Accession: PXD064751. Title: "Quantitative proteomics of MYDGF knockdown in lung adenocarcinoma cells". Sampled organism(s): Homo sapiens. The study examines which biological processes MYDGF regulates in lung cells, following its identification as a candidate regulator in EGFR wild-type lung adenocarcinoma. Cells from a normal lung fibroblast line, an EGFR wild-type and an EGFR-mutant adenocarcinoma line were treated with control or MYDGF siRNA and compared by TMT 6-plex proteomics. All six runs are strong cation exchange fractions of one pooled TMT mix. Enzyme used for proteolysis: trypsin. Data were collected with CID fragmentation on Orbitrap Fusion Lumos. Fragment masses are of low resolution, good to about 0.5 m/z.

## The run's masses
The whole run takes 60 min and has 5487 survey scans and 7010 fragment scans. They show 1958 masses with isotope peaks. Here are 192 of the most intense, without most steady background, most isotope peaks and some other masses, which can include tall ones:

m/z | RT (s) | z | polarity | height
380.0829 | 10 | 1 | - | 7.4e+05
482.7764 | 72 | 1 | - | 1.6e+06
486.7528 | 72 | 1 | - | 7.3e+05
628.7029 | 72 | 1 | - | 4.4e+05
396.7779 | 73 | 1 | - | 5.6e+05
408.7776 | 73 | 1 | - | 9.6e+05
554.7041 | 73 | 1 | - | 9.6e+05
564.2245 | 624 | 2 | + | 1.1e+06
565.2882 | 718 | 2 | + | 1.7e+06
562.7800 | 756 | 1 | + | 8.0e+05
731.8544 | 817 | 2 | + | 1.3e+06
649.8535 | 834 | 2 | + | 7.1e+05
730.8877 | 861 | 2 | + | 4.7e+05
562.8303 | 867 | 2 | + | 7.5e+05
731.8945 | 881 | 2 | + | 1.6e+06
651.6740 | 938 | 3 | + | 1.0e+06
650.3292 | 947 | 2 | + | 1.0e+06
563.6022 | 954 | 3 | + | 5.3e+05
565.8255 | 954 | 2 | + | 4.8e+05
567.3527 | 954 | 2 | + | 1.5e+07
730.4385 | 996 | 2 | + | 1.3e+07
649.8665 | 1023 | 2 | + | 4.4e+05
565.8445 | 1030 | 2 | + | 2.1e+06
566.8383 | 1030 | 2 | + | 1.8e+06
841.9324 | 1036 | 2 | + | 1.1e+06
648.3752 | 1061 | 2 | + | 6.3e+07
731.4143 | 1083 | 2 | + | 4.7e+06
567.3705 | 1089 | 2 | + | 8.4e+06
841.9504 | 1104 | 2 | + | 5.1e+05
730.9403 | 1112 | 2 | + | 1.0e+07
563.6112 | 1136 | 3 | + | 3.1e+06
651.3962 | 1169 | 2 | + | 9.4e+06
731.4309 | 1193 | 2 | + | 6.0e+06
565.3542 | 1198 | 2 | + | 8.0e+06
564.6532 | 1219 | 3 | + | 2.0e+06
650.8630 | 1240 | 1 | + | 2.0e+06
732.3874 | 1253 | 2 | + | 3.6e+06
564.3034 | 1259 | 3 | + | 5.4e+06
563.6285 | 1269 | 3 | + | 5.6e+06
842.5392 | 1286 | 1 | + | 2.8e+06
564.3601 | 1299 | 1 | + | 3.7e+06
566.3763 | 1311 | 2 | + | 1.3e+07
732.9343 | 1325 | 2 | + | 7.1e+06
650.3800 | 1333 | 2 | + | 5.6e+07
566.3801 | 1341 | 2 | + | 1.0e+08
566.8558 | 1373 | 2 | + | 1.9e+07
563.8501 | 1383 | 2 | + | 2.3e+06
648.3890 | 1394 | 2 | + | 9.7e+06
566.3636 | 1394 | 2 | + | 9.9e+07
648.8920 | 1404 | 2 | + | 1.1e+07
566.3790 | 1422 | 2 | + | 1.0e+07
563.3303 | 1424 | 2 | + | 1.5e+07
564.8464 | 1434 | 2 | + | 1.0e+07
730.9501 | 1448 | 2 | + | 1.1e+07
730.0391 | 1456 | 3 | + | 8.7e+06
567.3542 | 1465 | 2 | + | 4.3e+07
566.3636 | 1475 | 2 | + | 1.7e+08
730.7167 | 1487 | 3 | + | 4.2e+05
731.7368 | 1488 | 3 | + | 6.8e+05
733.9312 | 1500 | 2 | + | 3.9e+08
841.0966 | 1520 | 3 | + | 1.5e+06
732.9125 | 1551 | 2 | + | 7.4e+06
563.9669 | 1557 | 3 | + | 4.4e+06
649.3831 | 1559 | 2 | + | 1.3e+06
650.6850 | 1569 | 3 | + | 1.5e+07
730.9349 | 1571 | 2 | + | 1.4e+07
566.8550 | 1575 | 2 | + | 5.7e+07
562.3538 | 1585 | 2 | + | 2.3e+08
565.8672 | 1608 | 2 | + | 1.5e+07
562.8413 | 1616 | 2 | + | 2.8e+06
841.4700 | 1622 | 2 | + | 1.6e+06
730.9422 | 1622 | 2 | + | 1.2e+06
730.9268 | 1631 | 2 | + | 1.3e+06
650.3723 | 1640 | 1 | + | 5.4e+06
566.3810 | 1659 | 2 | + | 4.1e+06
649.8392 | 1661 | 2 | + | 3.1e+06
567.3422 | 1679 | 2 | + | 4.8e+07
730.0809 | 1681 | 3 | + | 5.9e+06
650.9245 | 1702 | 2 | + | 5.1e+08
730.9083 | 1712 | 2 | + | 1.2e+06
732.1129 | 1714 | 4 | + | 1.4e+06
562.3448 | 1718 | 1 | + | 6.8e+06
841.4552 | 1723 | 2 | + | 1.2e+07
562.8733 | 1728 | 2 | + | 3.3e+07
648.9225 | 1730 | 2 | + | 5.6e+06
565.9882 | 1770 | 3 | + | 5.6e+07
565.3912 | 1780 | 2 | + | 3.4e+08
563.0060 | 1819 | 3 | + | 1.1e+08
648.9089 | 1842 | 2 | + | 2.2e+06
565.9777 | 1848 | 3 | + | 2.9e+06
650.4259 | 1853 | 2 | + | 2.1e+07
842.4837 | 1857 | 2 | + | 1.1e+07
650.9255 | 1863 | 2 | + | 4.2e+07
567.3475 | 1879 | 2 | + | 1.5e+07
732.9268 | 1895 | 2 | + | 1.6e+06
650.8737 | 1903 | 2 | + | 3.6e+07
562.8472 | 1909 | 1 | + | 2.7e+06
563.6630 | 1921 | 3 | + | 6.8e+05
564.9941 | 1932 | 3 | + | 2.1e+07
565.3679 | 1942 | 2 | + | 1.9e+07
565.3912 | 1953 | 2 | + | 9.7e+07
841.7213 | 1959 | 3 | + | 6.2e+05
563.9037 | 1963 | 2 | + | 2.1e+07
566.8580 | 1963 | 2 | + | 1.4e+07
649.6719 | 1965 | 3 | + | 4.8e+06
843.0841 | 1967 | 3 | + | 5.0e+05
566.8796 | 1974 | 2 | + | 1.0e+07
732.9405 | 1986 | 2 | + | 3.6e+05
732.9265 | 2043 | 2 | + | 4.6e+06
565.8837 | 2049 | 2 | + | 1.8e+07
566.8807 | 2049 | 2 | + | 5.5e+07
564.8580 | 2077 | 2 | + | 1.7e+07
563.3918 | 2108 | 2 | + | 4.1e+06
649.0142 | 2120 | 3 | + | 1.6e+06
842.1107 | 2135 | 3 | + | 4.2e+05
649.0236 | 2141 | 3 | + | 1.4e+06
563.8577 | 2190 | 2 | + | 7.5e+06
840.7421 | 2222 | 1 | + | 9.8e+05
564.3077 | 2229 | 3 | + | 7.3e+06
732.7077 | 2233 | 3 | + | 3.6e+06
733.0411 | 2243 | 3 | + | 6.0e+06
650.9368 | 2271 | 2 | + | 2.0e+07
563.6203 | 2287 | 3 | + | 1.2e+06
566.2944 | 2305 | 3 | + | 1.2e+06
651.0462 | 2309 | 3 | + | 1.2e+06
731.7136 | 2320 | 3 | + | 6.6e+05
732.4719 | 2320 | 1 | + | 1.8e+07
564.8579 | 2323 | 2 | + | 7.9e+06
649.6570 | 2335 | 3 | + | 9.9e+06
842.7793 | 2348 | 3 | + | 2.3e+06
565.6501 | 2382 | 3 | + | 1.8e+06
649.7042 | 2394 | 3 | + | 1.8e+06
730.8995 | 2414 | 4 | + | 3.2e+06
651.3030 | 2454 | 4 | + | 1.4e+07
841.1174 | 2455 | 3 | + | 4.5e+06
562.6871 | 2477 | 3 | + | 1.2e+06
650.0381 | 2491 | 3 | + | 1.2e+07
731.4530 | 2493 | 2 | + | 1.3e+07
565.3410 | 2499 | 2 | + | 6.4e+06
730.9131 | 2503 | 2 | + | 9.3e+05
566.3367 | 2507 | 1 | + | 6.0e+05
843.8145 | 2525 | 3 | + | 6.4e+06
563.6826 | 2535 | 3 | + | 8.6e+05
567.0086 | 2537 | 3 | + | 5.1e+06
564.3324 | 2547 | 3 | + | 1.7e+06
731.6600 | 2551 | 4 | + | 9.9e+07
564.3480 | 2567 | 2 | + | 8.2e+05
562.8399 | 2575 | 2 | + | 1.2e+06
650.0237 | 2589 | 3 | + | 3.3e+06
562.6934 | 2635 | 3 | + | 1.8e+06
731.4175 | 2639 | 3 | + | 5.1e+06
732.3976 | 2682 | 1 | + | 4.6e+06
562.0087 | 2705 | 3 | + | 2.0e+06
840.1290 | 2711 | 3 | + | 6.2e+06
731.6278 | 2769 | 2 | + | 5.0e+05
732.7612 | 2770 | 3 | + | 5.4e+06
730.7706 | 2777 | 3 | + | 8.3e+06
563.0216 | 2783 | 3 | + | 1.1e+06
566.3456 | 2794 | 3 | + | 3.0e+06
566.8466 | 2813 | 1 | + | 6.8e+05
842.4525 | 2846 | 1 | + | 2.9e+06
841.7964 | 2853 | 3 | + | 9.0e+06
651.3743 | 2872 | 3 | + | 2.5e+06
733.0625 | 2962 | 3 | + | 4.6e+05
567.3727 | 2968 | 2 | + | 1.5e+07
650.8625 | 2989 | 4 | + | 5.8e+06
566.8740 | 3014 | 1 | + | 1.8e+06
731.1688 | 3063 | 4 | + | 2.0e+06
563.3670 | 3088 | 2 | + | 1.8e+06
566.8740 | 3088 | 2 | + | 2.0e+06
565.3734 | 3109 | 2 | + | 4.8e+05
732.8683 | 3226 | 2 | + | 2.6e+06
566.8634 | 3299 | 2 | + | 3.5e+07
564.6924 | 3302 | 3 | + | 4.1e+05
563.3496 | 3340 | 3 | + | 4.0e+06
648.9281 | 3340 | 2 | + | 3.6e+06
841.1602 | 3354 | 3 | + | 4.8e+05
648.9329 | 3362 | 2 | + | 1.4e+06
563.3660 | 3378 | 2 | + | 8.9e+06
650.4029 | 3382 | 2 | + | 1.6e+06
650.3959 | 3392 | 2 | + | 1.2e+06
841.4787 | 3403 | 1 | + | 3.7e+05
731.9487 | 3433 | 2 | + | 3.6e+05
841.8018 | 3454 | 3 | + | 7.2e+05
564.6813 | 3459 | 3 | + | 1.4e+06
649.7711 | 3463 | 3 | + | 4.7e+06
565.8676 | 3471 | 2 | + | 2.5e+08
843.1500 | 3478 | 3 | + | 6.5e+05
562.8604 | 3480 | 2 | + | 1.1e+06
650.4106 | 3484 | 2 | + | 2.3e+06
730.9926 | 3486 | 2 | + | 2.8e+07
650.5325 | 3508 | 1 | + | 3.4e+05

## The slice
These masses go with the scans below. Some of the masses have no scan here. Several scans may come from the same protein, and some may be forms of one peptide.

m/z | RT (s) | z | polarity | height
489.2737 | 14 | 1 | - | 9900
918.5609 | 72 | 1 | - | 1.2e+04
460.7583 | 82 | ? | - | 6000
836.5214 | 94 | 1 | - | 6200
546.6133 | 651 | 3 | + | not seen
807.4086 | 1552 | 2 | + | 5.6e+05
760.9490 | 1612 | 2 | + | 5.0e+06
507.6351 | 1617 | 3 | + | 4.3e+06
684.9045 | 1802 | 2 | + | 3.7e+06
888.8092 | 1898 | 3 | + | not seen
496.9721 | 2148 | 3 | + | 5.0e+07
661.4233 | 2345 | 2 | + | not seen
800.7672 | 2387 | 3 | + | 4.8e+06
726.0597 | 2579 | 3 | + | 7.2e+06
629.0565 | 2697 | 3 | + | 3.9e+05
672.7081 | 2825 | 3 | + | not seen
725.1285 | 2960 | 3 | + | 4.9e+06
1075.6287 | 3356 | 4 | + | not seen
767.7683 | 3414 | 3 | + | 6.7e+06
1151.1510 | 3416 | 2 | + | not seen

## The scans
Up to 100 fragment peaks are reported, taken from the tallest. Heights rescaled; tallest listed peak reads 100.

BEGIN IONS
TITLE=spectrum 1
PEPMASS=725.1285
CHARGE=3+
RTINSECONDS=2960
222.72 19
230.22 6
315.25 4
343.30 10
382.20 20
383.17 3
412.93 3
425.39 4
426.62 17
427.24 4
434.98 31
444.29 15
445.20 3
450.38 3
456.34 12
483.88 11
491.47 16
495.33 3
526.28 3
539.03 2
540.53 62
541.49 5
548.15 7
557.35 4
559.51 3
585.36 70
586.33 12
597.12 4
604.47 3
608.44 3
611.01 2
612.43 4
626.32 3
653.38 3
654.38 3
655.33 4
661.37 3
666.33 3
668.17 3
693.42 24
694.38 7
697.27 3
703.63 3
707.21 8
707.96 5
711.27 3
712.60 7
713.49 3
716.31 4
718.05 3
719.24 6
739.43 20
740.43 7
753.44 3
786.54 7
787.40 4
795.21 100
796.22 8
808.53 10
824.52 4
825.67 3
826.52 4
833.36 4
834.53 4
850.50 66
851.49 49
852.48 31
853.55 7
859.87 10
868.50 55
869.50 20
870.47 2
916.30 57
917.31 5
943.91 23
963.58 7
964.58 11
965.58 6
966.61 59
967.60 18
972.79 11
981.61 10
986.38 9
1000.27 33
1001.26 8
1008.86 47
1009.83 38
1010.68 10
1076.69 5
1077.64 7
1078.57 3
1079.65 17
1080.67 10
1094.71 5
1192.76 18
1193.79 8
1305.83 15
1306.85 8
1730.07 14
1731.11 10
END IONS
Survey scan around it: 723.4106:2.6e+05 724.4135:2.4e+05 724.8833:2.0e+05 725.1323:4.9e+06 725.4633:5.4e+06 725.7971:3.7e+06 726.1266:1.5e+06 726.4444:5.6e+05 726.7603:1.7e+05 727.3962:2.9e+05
Rank 1: [TMT6plex]-ILEPGLNILIPVLDRIR (prob. 0.99)
Protein: Stomatin-like protein 2, mitochondrial (STOML2, Q9UJZ1)
Ion assignments:
222.72,y3(2+)
315.25,a1
343.30,b1
427.24,y3-17
434.98,y7(2+)
444.29,y3
445.20,y3 iso1
456.34,b2
483.88,b7(2+)
491.47,y8(2+)
540.53,b8(2+)
557.35,a3
585.36,b3
586.33,b3 iso1
604.47,y10(2+)
655.33,y5-17
661.37,y11(2+)
693.42,b11-18(2+) or b11-17(2+)
718.05,y12(2+)
739.43,b5
740.43,b5 iso1
753.44,y6-18
795.21,y14(2+)
824.52,a6
834.53,b6-18
850.50,y7-18 or y15-18(2+)
859.87,y15(2+)
868.50,y7
869.50,y7 iso1
916.30,y16(2+)
943.91,b15(2+)
963.58,y8-18
964.58,y8-17
965.58,y8-17 iso1
966.61,b7
967.60,b7 iso1
981.61,y8
1000.27,b16(2+)
1076.69,y9-18
1077.64,y9-17
1078.57,y9-17 iso1
1079.65,b8
1080.67,b8 iso1
1094.71,y9
1192.76,b9
1193.79,b9 iso1
1305.83,b10
1306.85,b10 iso1
1730.07,b14
1731.11,b14 iso1

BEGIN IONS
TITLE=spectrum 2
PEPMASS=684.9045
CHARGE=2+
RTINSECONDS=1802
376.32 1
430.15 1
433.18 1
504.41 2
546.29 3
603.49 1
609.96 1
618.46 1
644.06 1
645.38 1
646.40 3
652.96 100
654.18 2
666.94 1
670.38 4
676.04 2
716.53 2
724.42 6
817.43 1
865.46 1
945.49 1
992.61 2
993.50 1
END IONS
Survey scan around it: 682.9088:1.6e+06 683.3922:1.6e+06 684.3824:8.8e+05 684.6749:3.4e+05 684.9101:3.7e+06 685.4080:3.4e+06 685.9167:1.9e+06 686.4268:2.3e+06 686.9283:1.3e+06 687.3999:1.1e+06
Rank 1: [TMT6plex]-M[Oxidation]FELVQK[TMT6plex] (prob. 0.99)
Protein: Cysteine protease ATG4A (ATG4A, Q8WYN0)
Ion assignments:
376.32,y1
504.41,y2
676.04,p-18(2+)
865.46,b5

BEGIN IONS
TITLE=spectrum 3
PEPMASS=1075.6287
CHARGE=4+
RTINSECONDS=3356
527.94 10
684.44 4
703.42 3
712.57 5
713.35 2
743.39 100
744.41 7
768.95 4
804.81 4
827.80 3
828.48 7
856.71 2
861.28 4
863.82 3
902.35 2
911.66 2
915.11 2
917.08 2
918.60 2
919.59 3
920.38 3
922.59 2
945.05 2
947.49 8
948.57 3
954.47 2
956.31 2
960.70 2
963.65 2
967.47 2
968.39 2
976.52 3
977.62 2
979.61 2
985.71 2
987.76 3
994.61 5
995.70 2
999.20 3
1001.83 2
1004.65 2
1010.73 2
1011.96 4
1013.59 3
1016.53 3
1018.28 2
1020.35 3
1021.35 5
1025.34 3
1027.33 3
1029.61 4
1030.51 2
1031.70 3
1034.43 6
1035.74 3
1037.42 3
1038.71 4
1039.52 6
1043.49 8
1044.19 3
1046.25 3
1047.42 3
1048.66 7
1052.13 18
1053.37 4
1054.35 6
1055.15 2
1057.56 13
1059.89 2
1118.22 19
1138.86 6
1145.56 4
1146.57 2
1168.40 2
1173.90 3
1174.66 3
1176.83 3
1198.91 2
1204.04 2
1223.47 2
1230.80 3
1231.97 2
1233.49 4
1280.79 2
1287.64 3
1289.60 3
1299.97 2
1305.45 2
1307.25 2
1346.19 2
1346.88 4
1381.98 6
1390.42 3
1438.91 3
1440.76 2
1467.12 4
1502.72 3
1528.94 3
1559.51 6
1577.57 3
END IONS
Rank 1: [TMT6plex]-VINFPFPTPPSVEALLAAEELLIALGALQPPQK[TMT6plex]AER isolated at M+1 (prob. 0.90)
Protein: Probable ATP-dependent RNA helicase DHX37 (DHX37, Q8IY37)
Ion assignments:
527.94,y7(2+)
703.42,b4
947.49,b6
948.57,b6 iso1
1052.13,y28(3+)
1118.22,y30(3+)
1138.86,y19(2+)
1145.56,b8
1146.57,b8 iso1
1230.80,y21(2+)
1528.94,y27(2+)
1577.57,y28(2+)

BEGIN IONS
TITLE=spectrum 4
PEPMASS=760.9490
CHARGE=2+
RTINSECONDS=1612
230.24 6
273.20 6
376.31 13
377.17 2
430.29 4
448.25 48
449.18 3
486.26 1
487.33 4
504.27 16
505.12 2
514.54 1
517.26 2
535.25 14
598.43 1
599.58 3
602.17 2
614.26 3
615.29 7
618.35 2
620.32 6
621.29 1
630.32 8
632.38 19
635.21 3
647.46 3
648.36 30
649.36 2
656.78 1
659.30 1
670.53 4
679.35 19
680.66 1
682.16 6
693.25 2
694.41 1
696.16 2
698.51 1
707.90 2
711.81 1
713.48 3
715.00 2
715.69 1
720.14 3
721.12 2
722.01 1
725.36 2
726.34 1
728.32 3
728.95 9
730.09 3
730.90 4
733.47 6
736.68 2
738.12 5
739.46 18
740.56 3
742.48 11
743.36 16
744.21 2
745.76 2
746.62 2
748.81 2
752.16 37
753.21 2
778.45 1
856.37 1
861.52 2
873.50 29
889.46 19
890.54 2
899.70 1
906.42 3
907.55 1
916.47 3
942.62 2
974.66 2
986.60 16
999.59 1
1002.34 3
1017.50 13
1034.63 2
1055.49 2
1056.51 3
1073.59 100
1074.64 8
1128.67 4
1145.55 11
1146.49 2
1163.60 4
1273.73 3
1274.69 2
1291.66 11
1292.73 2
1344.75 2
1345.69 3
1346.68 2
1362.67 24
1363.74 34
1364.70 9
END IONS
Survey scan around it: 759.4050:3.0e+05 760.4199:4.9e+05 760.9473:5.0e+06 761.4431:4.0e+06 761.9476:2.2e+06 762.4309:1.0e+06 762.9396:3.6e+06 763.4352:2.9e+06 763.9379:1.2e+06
Rank 1: [TMT6plex]-W[Dioxidation]SLLQQQK[TMT6plex] (prob. 0.90)
Protein: Keratin, type II cytoskeletal 8 (KRT8, P05787) (or a close relative)
Ion assignments:
376.31,y1
377.17,y1 iso1
448.25,b1
449.18,b1 iso1
487.33,y2-17
504.27,y2
505.12,y2 iso1
535.25,b2
614.26,y3-18
615.29,y3-17
620.32,a3
630.32,b3-18
632.38,y3
648.36,b3
649.36,b3 iso1
733.47,a4
743.36,b4-18 or y4-17
752.16,p-18(2+)
873.50,y5
889.46,b5
890.54,b5 iso1
986.60,y6
1017.50,b6
1056.51,y7-17
1073.59,y7
1074.64,y7 iso1
1128.67,b7-17
1145.55,b7
1146.49,b7 iso1

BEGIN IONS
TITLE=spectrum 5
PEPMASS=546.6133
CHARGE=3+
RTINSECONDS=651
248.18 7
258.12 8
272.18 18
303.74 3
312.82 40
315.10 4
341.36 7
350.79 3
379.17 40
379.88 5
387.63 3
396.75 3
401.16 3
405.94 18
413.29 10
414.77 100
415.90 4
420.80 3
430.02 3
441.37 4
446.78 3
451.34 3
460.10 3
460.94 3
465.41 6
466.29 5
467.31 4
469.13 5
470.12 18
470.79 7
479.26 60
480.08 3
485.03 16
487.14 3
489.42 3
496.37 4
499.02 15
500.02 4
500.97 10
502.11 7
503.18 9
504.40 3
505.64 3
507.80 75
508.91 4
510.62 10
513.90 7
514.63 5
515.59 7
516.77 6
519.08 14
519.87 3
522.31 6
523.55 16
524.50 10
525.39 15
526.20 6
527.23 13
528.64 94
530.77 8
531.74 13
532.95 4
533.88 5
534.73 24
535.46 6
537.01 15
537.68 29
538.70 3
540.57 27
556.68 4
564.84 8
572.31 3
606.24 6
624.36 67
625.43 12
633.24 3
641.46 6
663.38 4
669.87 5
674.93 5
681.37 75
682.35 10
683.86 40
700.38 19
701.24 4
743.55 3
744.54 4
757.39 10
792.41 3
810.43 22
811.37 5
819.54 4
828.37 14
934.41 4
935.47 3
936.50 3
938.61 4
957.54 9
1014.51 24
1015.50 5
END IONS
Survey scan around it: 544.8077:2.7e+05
Rank 1: [TMT6plex]-GGGGGGQGAEGPPGTPR (prob. 0.99)
Protein: Rho guanine nucleotide exchange factor 40 (ARHGEF40, Q8TER5)
Ion assignments:
272.18,y2
312.82,y6(2+)
379.17,b8(2+)
401.16,b3
405.94,y8(2+) or b9-18(2+)
414.77,b9(2+)
470.12,y10(2+) or b10-18(2+)
479.26,b10(2+)
507.80,b11(2+)
527.23,y5
533.88,y11(2+)
572.31,b6
624.36,y6
625.43,y6 iso1
663.38,y7-18
681.37,y7
683.86,b15(2+)
700.38,b7
701.24,b7 iso1
757.39,b8
810.43,y8
828.37,b9
957.54,b10
1014.51,b11
1015.50,b11 iso1

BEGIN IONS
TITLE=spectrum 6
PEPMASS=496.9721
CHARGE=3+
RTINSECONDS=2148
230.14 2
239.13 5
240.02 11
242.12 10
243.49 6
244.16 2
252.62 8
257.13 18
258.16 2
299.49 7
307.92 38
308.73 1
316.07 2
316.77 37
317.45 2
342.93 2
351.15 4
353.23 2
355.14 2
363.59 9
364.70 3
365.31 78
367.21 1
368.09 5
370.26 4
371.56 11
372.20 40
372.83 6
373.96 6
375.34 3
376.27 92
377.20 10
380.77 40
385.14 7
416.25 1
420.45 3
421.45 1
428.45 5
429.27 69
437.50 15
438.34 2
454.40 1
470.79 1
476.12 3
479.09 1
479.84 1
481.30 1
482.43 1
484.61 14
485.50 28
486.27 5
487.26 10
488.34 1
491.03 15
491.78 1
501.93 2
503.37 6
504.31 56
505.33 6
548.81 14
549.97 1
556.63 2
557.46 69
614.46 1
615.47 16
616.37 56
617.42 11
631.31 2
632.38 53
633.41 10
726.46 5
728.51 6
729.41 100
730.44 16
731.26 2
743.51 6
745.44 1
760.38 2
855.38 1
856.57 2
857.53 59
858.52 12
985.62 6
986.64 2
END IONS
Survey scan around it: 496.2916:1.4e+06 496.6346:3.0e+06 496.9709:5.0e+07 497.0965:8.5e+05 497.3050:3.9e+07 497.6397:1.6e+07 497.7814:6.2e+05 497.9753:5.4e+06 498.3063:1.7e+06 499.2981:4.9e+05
Against scan 4, the neutral mass is about 31.99 Da lighter. Recurring here: that scan's y1, y2 and y3. Moved by the same mass: that scan's b2 to 503.37, b3 to 616.37, b5 to 857.53, b6 to 985.62.
Rank 1: [TMT6plex]-WSLLQQQK[TMT6plex] (prob. 0.99)
Protein: Keratin, type II cytoskeletal 8 (KRT8, P05787) (or a close relative)
Ion assignments:
316.77,y3(2+)
365.31,b4(2+)
376.27,y1
377.20,y1 iso1
380.77,y4(2+)
429.27,b5(2+)
437.50,y5(2+)
487.26,y2-17
488.34,y2-17 iso1
491.03,p-18(3+)
503.37,b2
504.31,y2
505.33,y2 iso1
548.81,b7-18(2+) or b7-17(2+)
557.46,b7(2+)
616.37,b3
617.42,b3 iso1
632.38,y3
633.41,y3 iso1
729.41,b4
730.44,b4 iso1
857.53,b5
858.52,b5 iso1
985.62,b6

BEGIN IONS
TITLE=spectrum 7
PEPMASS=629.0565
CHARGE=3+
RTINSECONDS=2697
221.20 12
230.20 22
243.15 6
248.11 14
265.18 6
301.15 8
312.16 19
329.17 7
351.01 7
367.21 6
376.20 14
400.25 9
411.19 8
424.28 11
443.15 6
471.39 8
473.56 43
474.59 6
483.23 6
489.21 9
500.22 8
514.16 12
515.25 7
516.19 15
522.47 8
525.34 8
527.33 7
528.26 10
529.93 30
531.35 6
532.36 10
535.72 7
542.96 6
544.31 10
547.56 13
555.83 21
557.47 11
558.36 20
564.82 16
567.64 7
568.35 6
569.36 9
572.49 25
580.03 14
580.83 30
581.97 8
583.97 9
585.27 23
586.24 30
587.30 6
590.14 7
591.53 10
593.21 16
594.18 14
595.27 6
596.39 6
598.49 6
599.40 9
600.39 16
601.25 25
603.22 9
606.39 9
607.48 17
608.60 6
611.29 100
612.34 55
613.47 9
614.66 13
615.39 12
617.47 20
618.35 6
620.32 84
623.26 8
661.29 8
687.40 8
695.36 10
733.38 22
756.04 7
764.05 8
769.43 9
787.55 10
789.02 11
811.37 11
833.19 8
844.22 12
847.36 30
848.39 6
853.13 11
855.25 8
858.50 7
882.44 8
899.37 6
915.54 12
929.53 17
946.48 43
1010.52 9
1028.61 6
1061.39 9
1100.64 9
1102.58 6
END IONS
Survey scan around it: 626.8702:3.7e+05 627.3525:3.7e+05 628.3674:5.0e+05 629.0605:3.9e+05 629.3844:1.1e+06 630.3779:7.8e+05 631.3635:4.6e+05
Rank 1: not identified

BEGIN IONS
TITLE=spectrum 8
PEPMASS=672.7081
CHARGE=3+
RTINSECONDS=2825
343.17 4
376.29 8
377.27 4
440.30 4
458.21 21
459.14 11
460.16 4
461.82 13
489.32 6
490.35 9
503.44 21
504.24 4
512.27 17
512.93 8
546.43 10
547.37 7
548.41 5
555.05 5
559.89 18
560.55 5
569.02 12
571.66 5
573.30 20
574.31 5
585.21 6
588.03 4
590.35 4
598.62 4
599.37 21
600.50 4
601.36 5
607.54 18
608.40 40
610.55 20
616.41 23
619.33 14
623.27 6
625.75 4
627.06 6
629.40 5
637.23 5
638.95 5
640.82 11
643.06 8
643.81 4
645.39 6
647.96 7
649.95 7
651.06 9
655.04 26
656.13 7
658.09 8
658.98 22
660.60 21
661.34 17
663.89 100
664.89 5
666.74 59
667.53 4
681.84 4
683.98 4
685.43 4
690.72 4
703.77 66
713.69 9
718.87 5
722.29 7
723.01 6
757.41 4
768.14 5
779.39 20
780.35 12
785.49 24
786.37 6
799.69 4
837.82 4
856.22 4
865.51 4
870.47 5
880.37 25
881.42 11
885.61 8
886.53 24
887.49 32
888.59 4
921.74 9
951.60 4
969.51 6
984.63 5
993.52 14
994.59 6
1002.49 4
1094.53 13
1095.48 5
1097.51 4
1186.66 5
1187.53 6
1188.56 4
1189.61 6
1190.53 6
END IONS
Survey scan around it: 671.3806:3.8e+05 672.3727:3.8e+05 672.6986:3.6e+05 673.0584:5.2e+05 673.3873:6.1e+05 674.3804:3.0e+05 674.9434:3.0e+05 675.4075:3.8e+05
Rank 1: [TMT6plex]-IDDVLHTLTGAM[Dioxidation]SLLR (prob. 0.80)
Protein: Afadin (AFDN, P55196), if the peptide is right
Ion assignments:
343.17,b1
440.30,b2-18
458.21,b2
461.82,b6(2+)
512.27,b7(2+)
559.89,b8-18(2+)
569.02,b8(2+)
573.30,b3
574.31,b3 iso1
610.55,b9-18(2+)
616.41,y11(2+)
619.33,b9(2+)
663.89,y12-18(2+)
666.74,p-18(3+)
779.39,y7
780.35,y7 iso1
785.49,b5
786.37,b5 iso1
880.37,y8
881.42,y8 iso1
921.74,b15(2+)
993.52,y9
994.59,y9 iso1
1094.53,y10
1095.48,y10 iso1

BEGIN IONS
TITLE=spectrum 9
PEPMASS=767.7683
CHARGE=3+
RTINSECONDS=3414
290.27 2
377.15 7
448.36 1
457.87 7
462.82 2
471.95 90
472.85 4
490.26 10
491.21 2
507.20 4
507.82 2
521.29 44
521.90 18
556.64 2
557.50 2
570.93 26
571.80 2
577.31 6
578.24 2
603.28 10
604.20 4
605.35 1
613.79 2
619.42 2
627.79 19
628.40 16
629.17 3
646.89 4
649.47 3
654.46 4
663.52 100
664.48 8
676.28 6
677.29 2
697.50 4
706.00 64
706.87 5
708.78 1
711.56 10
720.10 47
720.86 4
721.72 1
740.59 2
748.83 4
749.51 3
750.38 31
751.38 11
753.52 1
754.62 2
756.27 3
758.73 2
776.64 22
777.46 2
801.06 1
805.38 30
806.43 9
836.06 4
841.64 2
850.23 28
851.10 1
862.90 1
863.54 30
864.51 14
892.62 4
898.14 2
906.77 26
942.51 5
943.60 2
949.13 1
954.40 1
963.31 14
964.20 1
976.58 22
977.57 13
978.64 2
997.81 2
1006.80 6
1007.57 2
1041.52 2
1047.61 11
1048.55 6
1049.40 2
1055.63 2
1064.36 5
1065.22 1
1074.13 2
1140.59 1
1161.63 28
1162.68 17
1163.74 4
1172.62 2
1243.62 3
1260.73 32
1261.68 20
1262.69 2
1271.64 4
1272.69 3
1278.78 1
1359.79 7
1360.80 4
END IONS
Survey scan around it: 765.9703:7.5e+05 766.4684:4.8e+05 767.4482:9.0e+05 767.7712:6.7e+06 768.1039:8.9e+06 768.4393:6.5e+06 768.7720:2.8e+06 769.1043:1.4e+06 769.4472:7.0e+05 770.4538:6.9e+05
Rank 1: [TMT6plex]-FAEVEHVVNAILFLLSDR (prob. 0.99)
Protein: L-xylulose reductase (DCXR, Q7Z4W1)
Ion assignments:
471.95,b6(2+)
490.26,y4
491.21,y4 iso1
521.29,b7(2+)
570.93,b8(2+)
577.31,b3
578.24,b3 iso1
603.28,y5
604.20,y5 iso1
627.79,b9(2+)
654.46,b10-18(2+)
663.52,b10(2+)
676.28,b4
677.29,b4 iso1
720.10,b11(2+)
750.38,y6
751.38,y6 iso1
776.64,b12(2+)
805.38,b5
806.43,b5 iso1
850.23,b13(2+)
863.54,y7
864.51,y7 iso1
906.77,b14(2+)
942.51,b6
943.60,b6 iso1
963.31,y17(2+) or b15(2+)
976.58,y8
977.57,y8 iso1
1006.80,b16(2+)
1047.61,y9
1048.55,y9 iso1
1161.63,y10
1162.68,y10 iso1
1260.73,y11
1261.68,y11 iso1
1359.79,y12
1360.80,y12 iso1

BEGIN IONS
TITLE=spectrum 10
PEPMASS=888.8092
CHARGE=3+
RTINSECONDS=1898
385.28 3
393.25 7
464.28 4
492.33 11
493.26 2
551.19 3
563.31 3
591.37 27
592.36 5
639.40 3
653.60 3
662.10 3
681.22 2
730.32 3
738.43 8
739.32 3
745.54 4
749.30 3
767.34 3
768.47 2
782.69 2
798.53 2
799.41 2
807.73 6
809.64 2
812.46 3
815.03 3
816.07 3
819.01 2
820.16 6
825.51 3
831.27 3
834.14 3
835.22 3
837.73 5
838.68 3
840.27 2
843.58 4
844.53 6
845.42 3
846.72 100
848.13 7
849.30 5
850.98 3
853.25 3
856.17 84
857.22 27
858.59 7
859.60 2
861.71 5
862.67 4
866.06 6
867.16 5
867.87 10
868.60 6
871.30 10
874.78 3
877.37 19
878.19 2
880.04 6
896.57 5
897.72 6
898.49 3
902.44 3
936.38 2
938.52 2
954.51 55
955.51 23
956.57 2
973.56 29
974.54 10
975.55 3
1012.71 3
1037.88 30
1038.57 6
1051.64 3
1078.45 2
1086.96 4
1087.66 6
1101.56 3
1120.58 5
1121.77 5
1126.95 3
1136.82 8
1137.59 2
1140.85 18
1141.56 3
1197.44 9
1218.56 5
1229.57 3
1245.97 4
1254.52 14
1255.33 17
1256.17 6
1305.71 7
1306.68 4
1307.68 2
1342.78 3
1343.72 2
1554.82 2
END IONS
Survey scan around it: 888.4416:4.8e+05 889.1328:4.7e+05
Rank 1: [TMT6plex]-M[Dioxidation]VVPGLDGAQIPRDPSQQELPR (prob. 0.90)
Protein: Fatty acid synthase (FASN, P49327)
Ion assignments:
385.28,y3
393.25,b1
464.28,a2
492.33,b2
493.26,b2 iso1
591.37,b3
592.36,b3 iso1
745.54,b5
798.53,b13(2+)
846.72,y15(2+)
856.17,b14(2+)
858.59,b6
859.60,b6 iso1
954.51,y8
973.56,b7
974.54,b7 iso1
1037.88,y19(2+)
1101.56,b9
1136.82,y21(2+)
1140.85,b19(2+)
1197.44,b20(2+)
1229.57,b10
1342.78,b11
1343.72,b11 iso1

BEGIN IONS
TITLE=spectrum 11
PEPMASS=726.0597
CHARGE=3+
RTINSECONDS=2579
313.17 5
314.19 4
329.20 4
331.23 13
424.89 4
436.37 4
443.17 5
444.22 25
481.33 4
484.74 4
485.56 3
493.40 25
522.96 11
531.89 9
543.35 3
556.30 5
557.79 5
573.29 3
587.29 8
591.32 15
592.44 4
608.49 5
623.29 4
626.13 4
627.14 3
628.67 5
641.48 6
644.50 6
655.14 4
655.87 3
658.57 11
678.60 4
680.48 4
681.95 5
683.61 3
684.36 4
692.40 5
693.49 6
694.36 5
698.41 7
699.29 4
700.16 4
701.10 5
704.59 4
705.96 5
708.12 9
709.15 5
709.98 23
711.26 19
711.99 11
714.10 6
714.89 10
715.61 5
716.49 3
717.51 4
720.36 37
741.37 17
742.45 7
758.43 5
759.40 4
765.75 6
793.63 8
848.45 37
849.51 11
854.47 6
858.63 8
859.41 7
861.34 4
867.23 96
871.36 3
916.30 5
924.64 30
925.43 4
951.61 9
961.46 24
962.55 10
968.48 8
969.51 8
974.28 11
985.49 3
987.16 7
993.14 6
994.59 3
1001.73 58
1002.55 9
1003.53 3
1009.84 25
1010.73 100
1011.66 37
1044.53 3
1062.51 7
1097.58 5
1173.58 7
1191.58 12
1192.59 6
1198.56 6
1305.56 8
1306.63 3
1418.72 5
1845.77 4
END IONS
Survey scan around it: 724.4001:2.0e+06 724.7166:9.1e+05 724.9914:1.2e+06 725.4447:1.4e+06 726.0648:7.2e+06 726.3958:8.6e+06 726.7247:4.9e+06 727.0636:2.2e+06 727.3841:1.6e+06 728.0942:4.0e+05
Rank 1: [TMT6plex]-VDFEQLTENLGQLERR (prob. 0.99)
Protein: FH1/FH2 domain-containing protein 1 (FHOD1, Q9Y613)
Ion assignments:
313.17,y2-18
329.20,b1
331.23,y2
436.37,y7(2+)
444.22,b2
493.40,y8(2+)
531.89,b7(2+)
556.30,y4-17
557.79,y9(2+)
587.29,b8-18(2+)
591.32,b3
592.44,b3 iso1
608.49,y10(2+)
684.36,y5-17
692.40,a4
709.98,b10(2+)
741.37,y6-17
742.45,y6-17 iso1
758.43,y6
793.63,y13(2+) or b12-18(2+)
848.45,b5
849.51,b5 iso1
854.47,y7-17
867.23,y14(2+)
924.64,y15(2+)
961.46,b6
962.55,b6 iso1
968.48,y8-17
985.49,y8
1001.73,b15(2+)
1044.53,b7-18
1062.51,b7
1097.58,y9-17
1173.58,b8-18
1191.58,b8
1192.59,b8 iso1
1198.56,y10-17
1305.56,b9
1306.63,b9 iso1
1418.72,b10

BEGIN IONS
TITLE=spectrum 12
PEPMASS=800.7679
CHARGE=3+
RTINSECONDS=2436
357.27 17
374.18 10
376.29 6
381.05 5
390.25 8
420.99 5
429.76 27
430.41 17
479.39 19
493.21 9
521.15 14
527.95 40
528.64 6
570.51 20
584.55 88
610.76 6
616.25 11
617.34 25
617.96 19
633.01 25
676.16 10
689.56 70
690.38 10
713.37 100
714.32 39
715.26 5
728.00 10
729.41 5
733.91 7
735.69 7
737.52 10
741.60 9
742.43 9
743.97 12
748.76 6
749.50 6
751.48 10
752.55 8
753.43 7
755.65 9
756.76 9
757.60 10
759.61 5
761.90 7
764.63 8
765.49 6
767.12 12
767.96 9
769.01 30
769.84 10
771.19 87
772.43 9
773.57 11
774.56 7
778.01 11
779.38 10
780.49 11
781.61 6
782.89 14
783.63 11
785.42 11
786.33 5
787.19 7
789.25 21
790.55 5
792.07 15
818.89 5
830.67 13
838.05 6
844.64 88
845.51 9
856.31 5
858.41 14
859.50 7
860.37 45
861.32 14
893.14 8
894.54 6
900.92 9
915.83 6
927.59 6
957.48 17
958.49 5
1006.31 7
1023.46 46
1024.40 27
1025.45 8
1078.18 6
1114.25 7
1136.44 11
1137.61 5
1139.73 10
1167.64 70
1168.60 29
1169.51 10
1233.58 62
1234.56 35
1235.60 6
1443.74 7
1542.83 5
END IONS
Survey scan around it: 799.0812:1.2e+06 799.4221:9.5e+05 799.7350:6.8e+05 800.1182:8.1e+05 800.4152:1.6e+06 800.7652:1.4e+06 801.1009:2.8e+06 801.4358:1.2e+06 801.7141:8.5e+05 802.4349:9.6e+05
Rank 1: [TMT6plex]-ERVEDVPIPIYFPPESQR (prob. 0.99)
Protein: Large ribosomal subunit protein bL28m (MRPL28, Q13084)
Ion assignments:
357.27,y6(2+)
390.25,y3
429.76,b5(2+)
479.39,b6(2+)
527.95,b7(2+)
584.55,b8(2+)
616.25,y5
617.34,y10(2+)
633.01,b9(2+)
689.56,b10(2+)
713.37,y6
714.32,y6 iso1
761.90,b11-18(2+)
771.19,b11(2+)
844.64,b12(2+)
858.41,b5
859.50,b5 iso1
860.37,y7
861.32,y7 iso1
893.14,b13(2+)
957.48,b6
958.49,b6 iso1
1023.46,y8
1024.40,y8 iso1
1136.44,y9
1137.61,y9 iso1
1167.64,b8
1168.60,b8 iso1
1233.58,y10
1234.56,y10 iso1
1443.74,y12
1542.83,y13

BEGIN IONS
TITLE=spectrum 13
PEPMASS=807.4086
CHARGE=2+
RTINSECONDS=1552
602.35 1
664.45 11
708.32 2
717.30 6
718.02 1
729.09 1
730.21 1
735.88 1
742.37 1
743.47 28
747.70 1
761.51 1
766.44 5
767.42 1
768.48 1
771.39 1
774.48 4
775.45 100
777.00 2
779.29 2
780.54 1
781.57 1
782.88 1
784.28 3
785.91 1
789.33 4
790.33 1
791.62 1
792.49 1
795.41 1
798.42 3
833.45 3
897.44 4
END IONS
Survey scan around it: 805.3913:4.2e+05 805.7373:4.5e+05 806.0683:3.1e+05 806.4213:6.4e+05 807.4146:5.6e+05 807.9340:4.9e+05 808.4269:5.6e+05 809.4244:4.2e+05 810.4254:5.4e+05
Rank 1: [TMT6plex]-GWEDGM[Oxidation]LGM[Oxidation]K[TMT6plex] (prob. 0.90)
Protein: FK506-binding protein 15 (FKBP15, Q5T1M5)
Ion assignments:
664.45,y9(2+)
717.30,b4
774.48,b5
798.42,p-18(2+)
897.44,y6

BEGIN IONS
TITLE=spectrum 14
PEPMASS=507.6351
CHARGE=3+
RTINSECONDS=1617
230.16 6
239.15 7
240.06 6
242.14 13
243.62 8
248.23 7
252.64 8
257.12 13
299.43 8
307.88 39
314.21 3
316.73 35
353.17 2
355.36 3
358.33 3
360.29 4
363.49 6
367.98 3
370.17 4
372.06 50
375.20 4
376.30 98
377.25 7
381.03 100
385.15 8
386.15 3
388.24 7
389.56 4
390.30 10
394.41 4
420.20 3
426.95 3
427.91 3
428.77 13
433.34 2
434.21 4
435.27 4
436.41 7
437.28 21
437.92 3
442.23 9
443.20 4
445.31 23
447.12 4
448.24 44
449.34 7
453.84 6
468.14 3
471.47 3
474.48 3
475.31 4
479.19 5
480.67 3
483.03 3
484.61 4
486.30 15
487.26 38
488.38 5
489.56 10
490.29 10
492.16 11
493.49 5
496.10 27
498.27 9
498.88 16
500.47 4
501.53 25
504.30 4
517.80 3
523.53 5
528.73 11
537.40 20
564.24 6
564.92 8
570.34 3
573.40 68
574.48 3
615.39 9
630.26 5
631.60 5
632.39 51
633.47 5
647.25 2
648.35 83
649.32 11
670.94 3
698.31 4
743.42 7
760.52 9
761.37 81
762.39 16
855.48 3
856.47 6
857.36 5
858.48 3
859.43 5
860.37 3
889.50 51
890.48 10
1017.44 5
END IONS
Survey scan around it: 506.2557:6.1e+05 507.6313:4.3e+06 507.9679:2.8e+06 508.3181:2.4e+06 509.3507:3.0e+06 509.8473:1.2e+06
Same neutral mass as scan 4, in a different charge state and at about the same time. Recurring here: scan 4's b1, b3, b5, y1, y2 and y3.
Rank 1: [TMT6plex]-W[Dioxidation]SLLQQQK[TMT6plex] (prob. 0.90)
Protein: Keratin, type II cytoskeletal 8 (KRT8, P05787) (or a close relative)
Ion assignments:
252.64,y2(2+)
316.73,y3(2+)
376.30,y1
377.25,y1 iso1
381.03,y4(2+) or b4(2+)
420.20,a1
437.28,y5(2+)
445.31,b5(2+)
448.24,b1
449.34,b1 iso1
486.30,y2-18
487.26,y2-17
488.38,y2-17 iso1
504.30,y2
537.40,y7(2+)
573.40,b7(2+)
615.39,y3-17
632.39,y3
633.47,y3 iso1
648.35,b3
649.32,b3 iso1
760.52,y4
761.37,b4
762.39,b4 iso1
889.50,b5
890.48,b5 iso1

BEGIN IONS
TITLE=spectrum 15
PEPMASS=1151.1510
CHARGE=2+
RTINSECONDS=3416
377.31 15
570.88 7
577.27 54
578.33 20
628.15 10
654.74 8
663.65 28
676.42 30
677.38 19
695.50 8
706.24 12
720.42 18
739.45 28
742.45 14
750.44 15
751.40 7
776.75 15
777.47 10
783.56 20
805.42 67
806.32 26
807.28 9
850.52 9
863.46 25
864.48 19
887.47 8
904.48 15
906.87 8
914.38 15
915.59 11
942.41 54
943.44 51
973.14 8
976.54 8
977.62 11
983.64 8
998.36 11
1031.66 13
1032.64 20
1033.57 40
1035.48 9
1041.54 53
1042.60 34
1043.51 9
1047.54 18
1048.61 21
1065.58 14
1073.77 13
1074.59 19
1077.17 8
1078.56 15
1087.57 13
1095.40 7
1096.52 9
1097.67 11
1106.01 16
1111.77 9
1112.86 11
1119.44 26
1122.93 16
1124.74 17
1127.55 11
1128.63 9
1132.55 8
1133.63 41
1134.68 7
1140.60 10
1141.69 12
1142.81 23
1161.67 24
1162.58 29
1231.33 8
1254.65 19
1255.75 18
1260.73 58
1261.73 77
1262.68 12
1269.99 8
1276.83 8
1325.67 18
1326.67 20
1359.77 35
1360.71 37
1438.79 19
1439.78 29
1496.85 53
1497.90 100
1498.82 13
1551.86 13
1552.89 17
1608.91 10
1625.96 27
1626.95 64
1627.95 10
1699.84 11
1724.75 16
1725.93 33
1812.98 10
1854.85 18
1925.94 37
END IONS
Same neutral mass as scan 9, at another charge and at about the same time. The peaks in common include that scan's b6, y6, y7, y8, y9, y10, y11 and y12.
Rank 1: [TMT6plex]-FAEVEHVVNAILFLLSDR (prob. 0.99)
Protein: L-xylulose reductase (DCXR, Q7Z4W1)
Ion assignments:
377.31,b1 or y3
577.27,b3
578.33,b3 iso1
676.42,b4
750.44,y6
751.40,y6 iso1
777.47,a5
805.42,b5
806.32,b5 iso1
863.46,y7
942.41,b6
976.54,y8
1041.54,b7
1042.60,b7 iso1
1047.54,y9
1140.60,b8
1161.67,y10
1254.65,b9
1255.75,b9 iso1
1260.73,y11
1325.67,b10
1359.77,y12
1360.71,y12 iso1
1438.79,b11
1496.85,y13
1551.86,b12
1608.91,y14-17
1625.96,y14

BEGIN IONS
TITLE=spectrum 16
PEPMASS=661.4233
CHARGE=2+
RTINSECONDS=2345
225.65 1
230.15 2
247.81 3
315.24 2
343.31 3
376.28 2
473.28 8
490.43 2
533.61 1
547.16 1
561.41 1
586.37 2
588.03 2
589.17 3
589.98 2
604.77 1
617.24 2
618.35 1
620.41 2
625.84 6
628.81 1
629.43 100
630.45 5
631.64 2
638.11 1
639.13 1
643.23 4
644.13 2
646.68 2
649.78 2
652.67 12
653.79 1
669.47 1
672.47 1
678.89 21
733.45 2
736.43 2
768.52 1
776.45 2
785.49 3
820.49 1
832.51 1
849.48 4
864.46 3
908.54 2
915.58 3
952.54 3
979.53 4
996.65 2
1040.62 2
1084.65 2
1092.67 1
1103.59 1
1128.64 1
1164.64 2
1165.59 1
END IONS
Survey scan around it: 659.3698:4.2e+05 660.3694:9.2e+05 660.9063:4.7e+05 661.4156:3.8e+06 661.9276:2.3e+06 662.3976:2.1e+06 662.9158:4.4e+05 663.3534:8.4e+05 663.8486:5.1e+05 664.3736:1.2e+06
Rank 1: [TMT6plex]-IFVM[Oxidation]IPK[TMT6plex] (prob. 0.90)
Protein: RNA-binding protein 45 (RBM45, Q8IUH3)
Ion assignments:
343.31,b1
376.28,y1
473.28,y2
652.67,p-18(2+)
849.48,b5
979.53,y6

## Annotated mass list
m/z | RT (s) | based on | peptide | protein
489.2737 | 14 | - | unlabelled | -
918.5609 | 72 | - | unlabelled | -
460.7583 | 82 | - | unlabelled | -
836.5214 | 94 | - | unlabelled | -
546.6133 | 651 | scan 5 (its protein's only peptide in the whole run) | [TMT6plex]-GGGGGGQGAEGPPGTPR | ARHGEF40 (rests on one peptide)
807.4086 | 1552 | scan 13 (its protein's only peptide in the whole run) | [TMT6plex]-GWEDGM[Oxidation]LGM[Oxidation]K[TMT6plex] | FKBP15 (rests on one peptide)
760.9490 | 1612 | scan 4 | [TMT6plex]-W[Dioxidation]SLLQQQK[TMT6plex] | KRT8 (or a close relative)
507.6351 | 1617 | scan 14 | [TMT6plex]-W[Dioxidation]SLLQQQK[TMT6plex] | KRT8 (or a close relative)
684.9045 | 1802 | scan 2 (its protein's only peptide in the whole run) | [TMT6plex]-M[Oxidation]FELVQK[TMT6plex] | ATG4A (rests on one peptide)
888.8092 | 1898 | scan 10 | [TMT6plex]-M[Dioxidation]VVPGLDGAQIPRDPSQQELPR | FASN
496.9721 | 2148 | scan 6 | [TMT6plex]-WSLLQQQK[TMT6plex] | KRT8 (or a close relative)
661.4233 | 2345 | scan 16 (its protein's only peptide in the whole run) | [TMT6plex]-IFVM[Oxidation]IPK[TMT6plex] | RBM45 (rests on one peptide)
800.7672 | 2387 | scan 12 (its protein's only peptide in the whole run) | [TMT6plex]-ERVEDVPIPIYFPPESQR | MRPL28 (rests on one peptide)
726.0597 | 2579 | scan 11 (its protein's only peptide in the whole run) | [TMT6plex]-VDFEQLTENLGQLERR | FHOD1 (rests on one peptide)
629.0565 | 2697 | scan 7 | unlabelled | -
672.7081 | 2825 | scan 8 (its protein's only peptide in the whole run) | [TMT6plex]-IDDVLHTLTGAM[Dioxidation]SLLR (uncertain) | AFDN, if the peptide is right (rests on one peptide)
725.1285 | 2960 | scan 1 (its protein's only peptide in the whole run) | [TMT6plex]-ILEPGLNILIPVLDRIR | STOML2 (rests on one peptide)
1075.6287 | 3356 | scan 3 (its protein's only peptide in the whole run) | [TMT6plex]-VINFPFPTPPSVEALLAAEELLIALGALQPPQK[TMT6plex]AER isolated at M+1 | DHX37 (rests on one peptide)
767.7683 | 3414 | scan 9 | [TMT6plex]-FAEVEHVVNAILFLLSDR | DCXR
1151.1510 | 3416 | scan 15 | [TMT6plex]-FAEVEHVVNAILFLLSDR | DCXR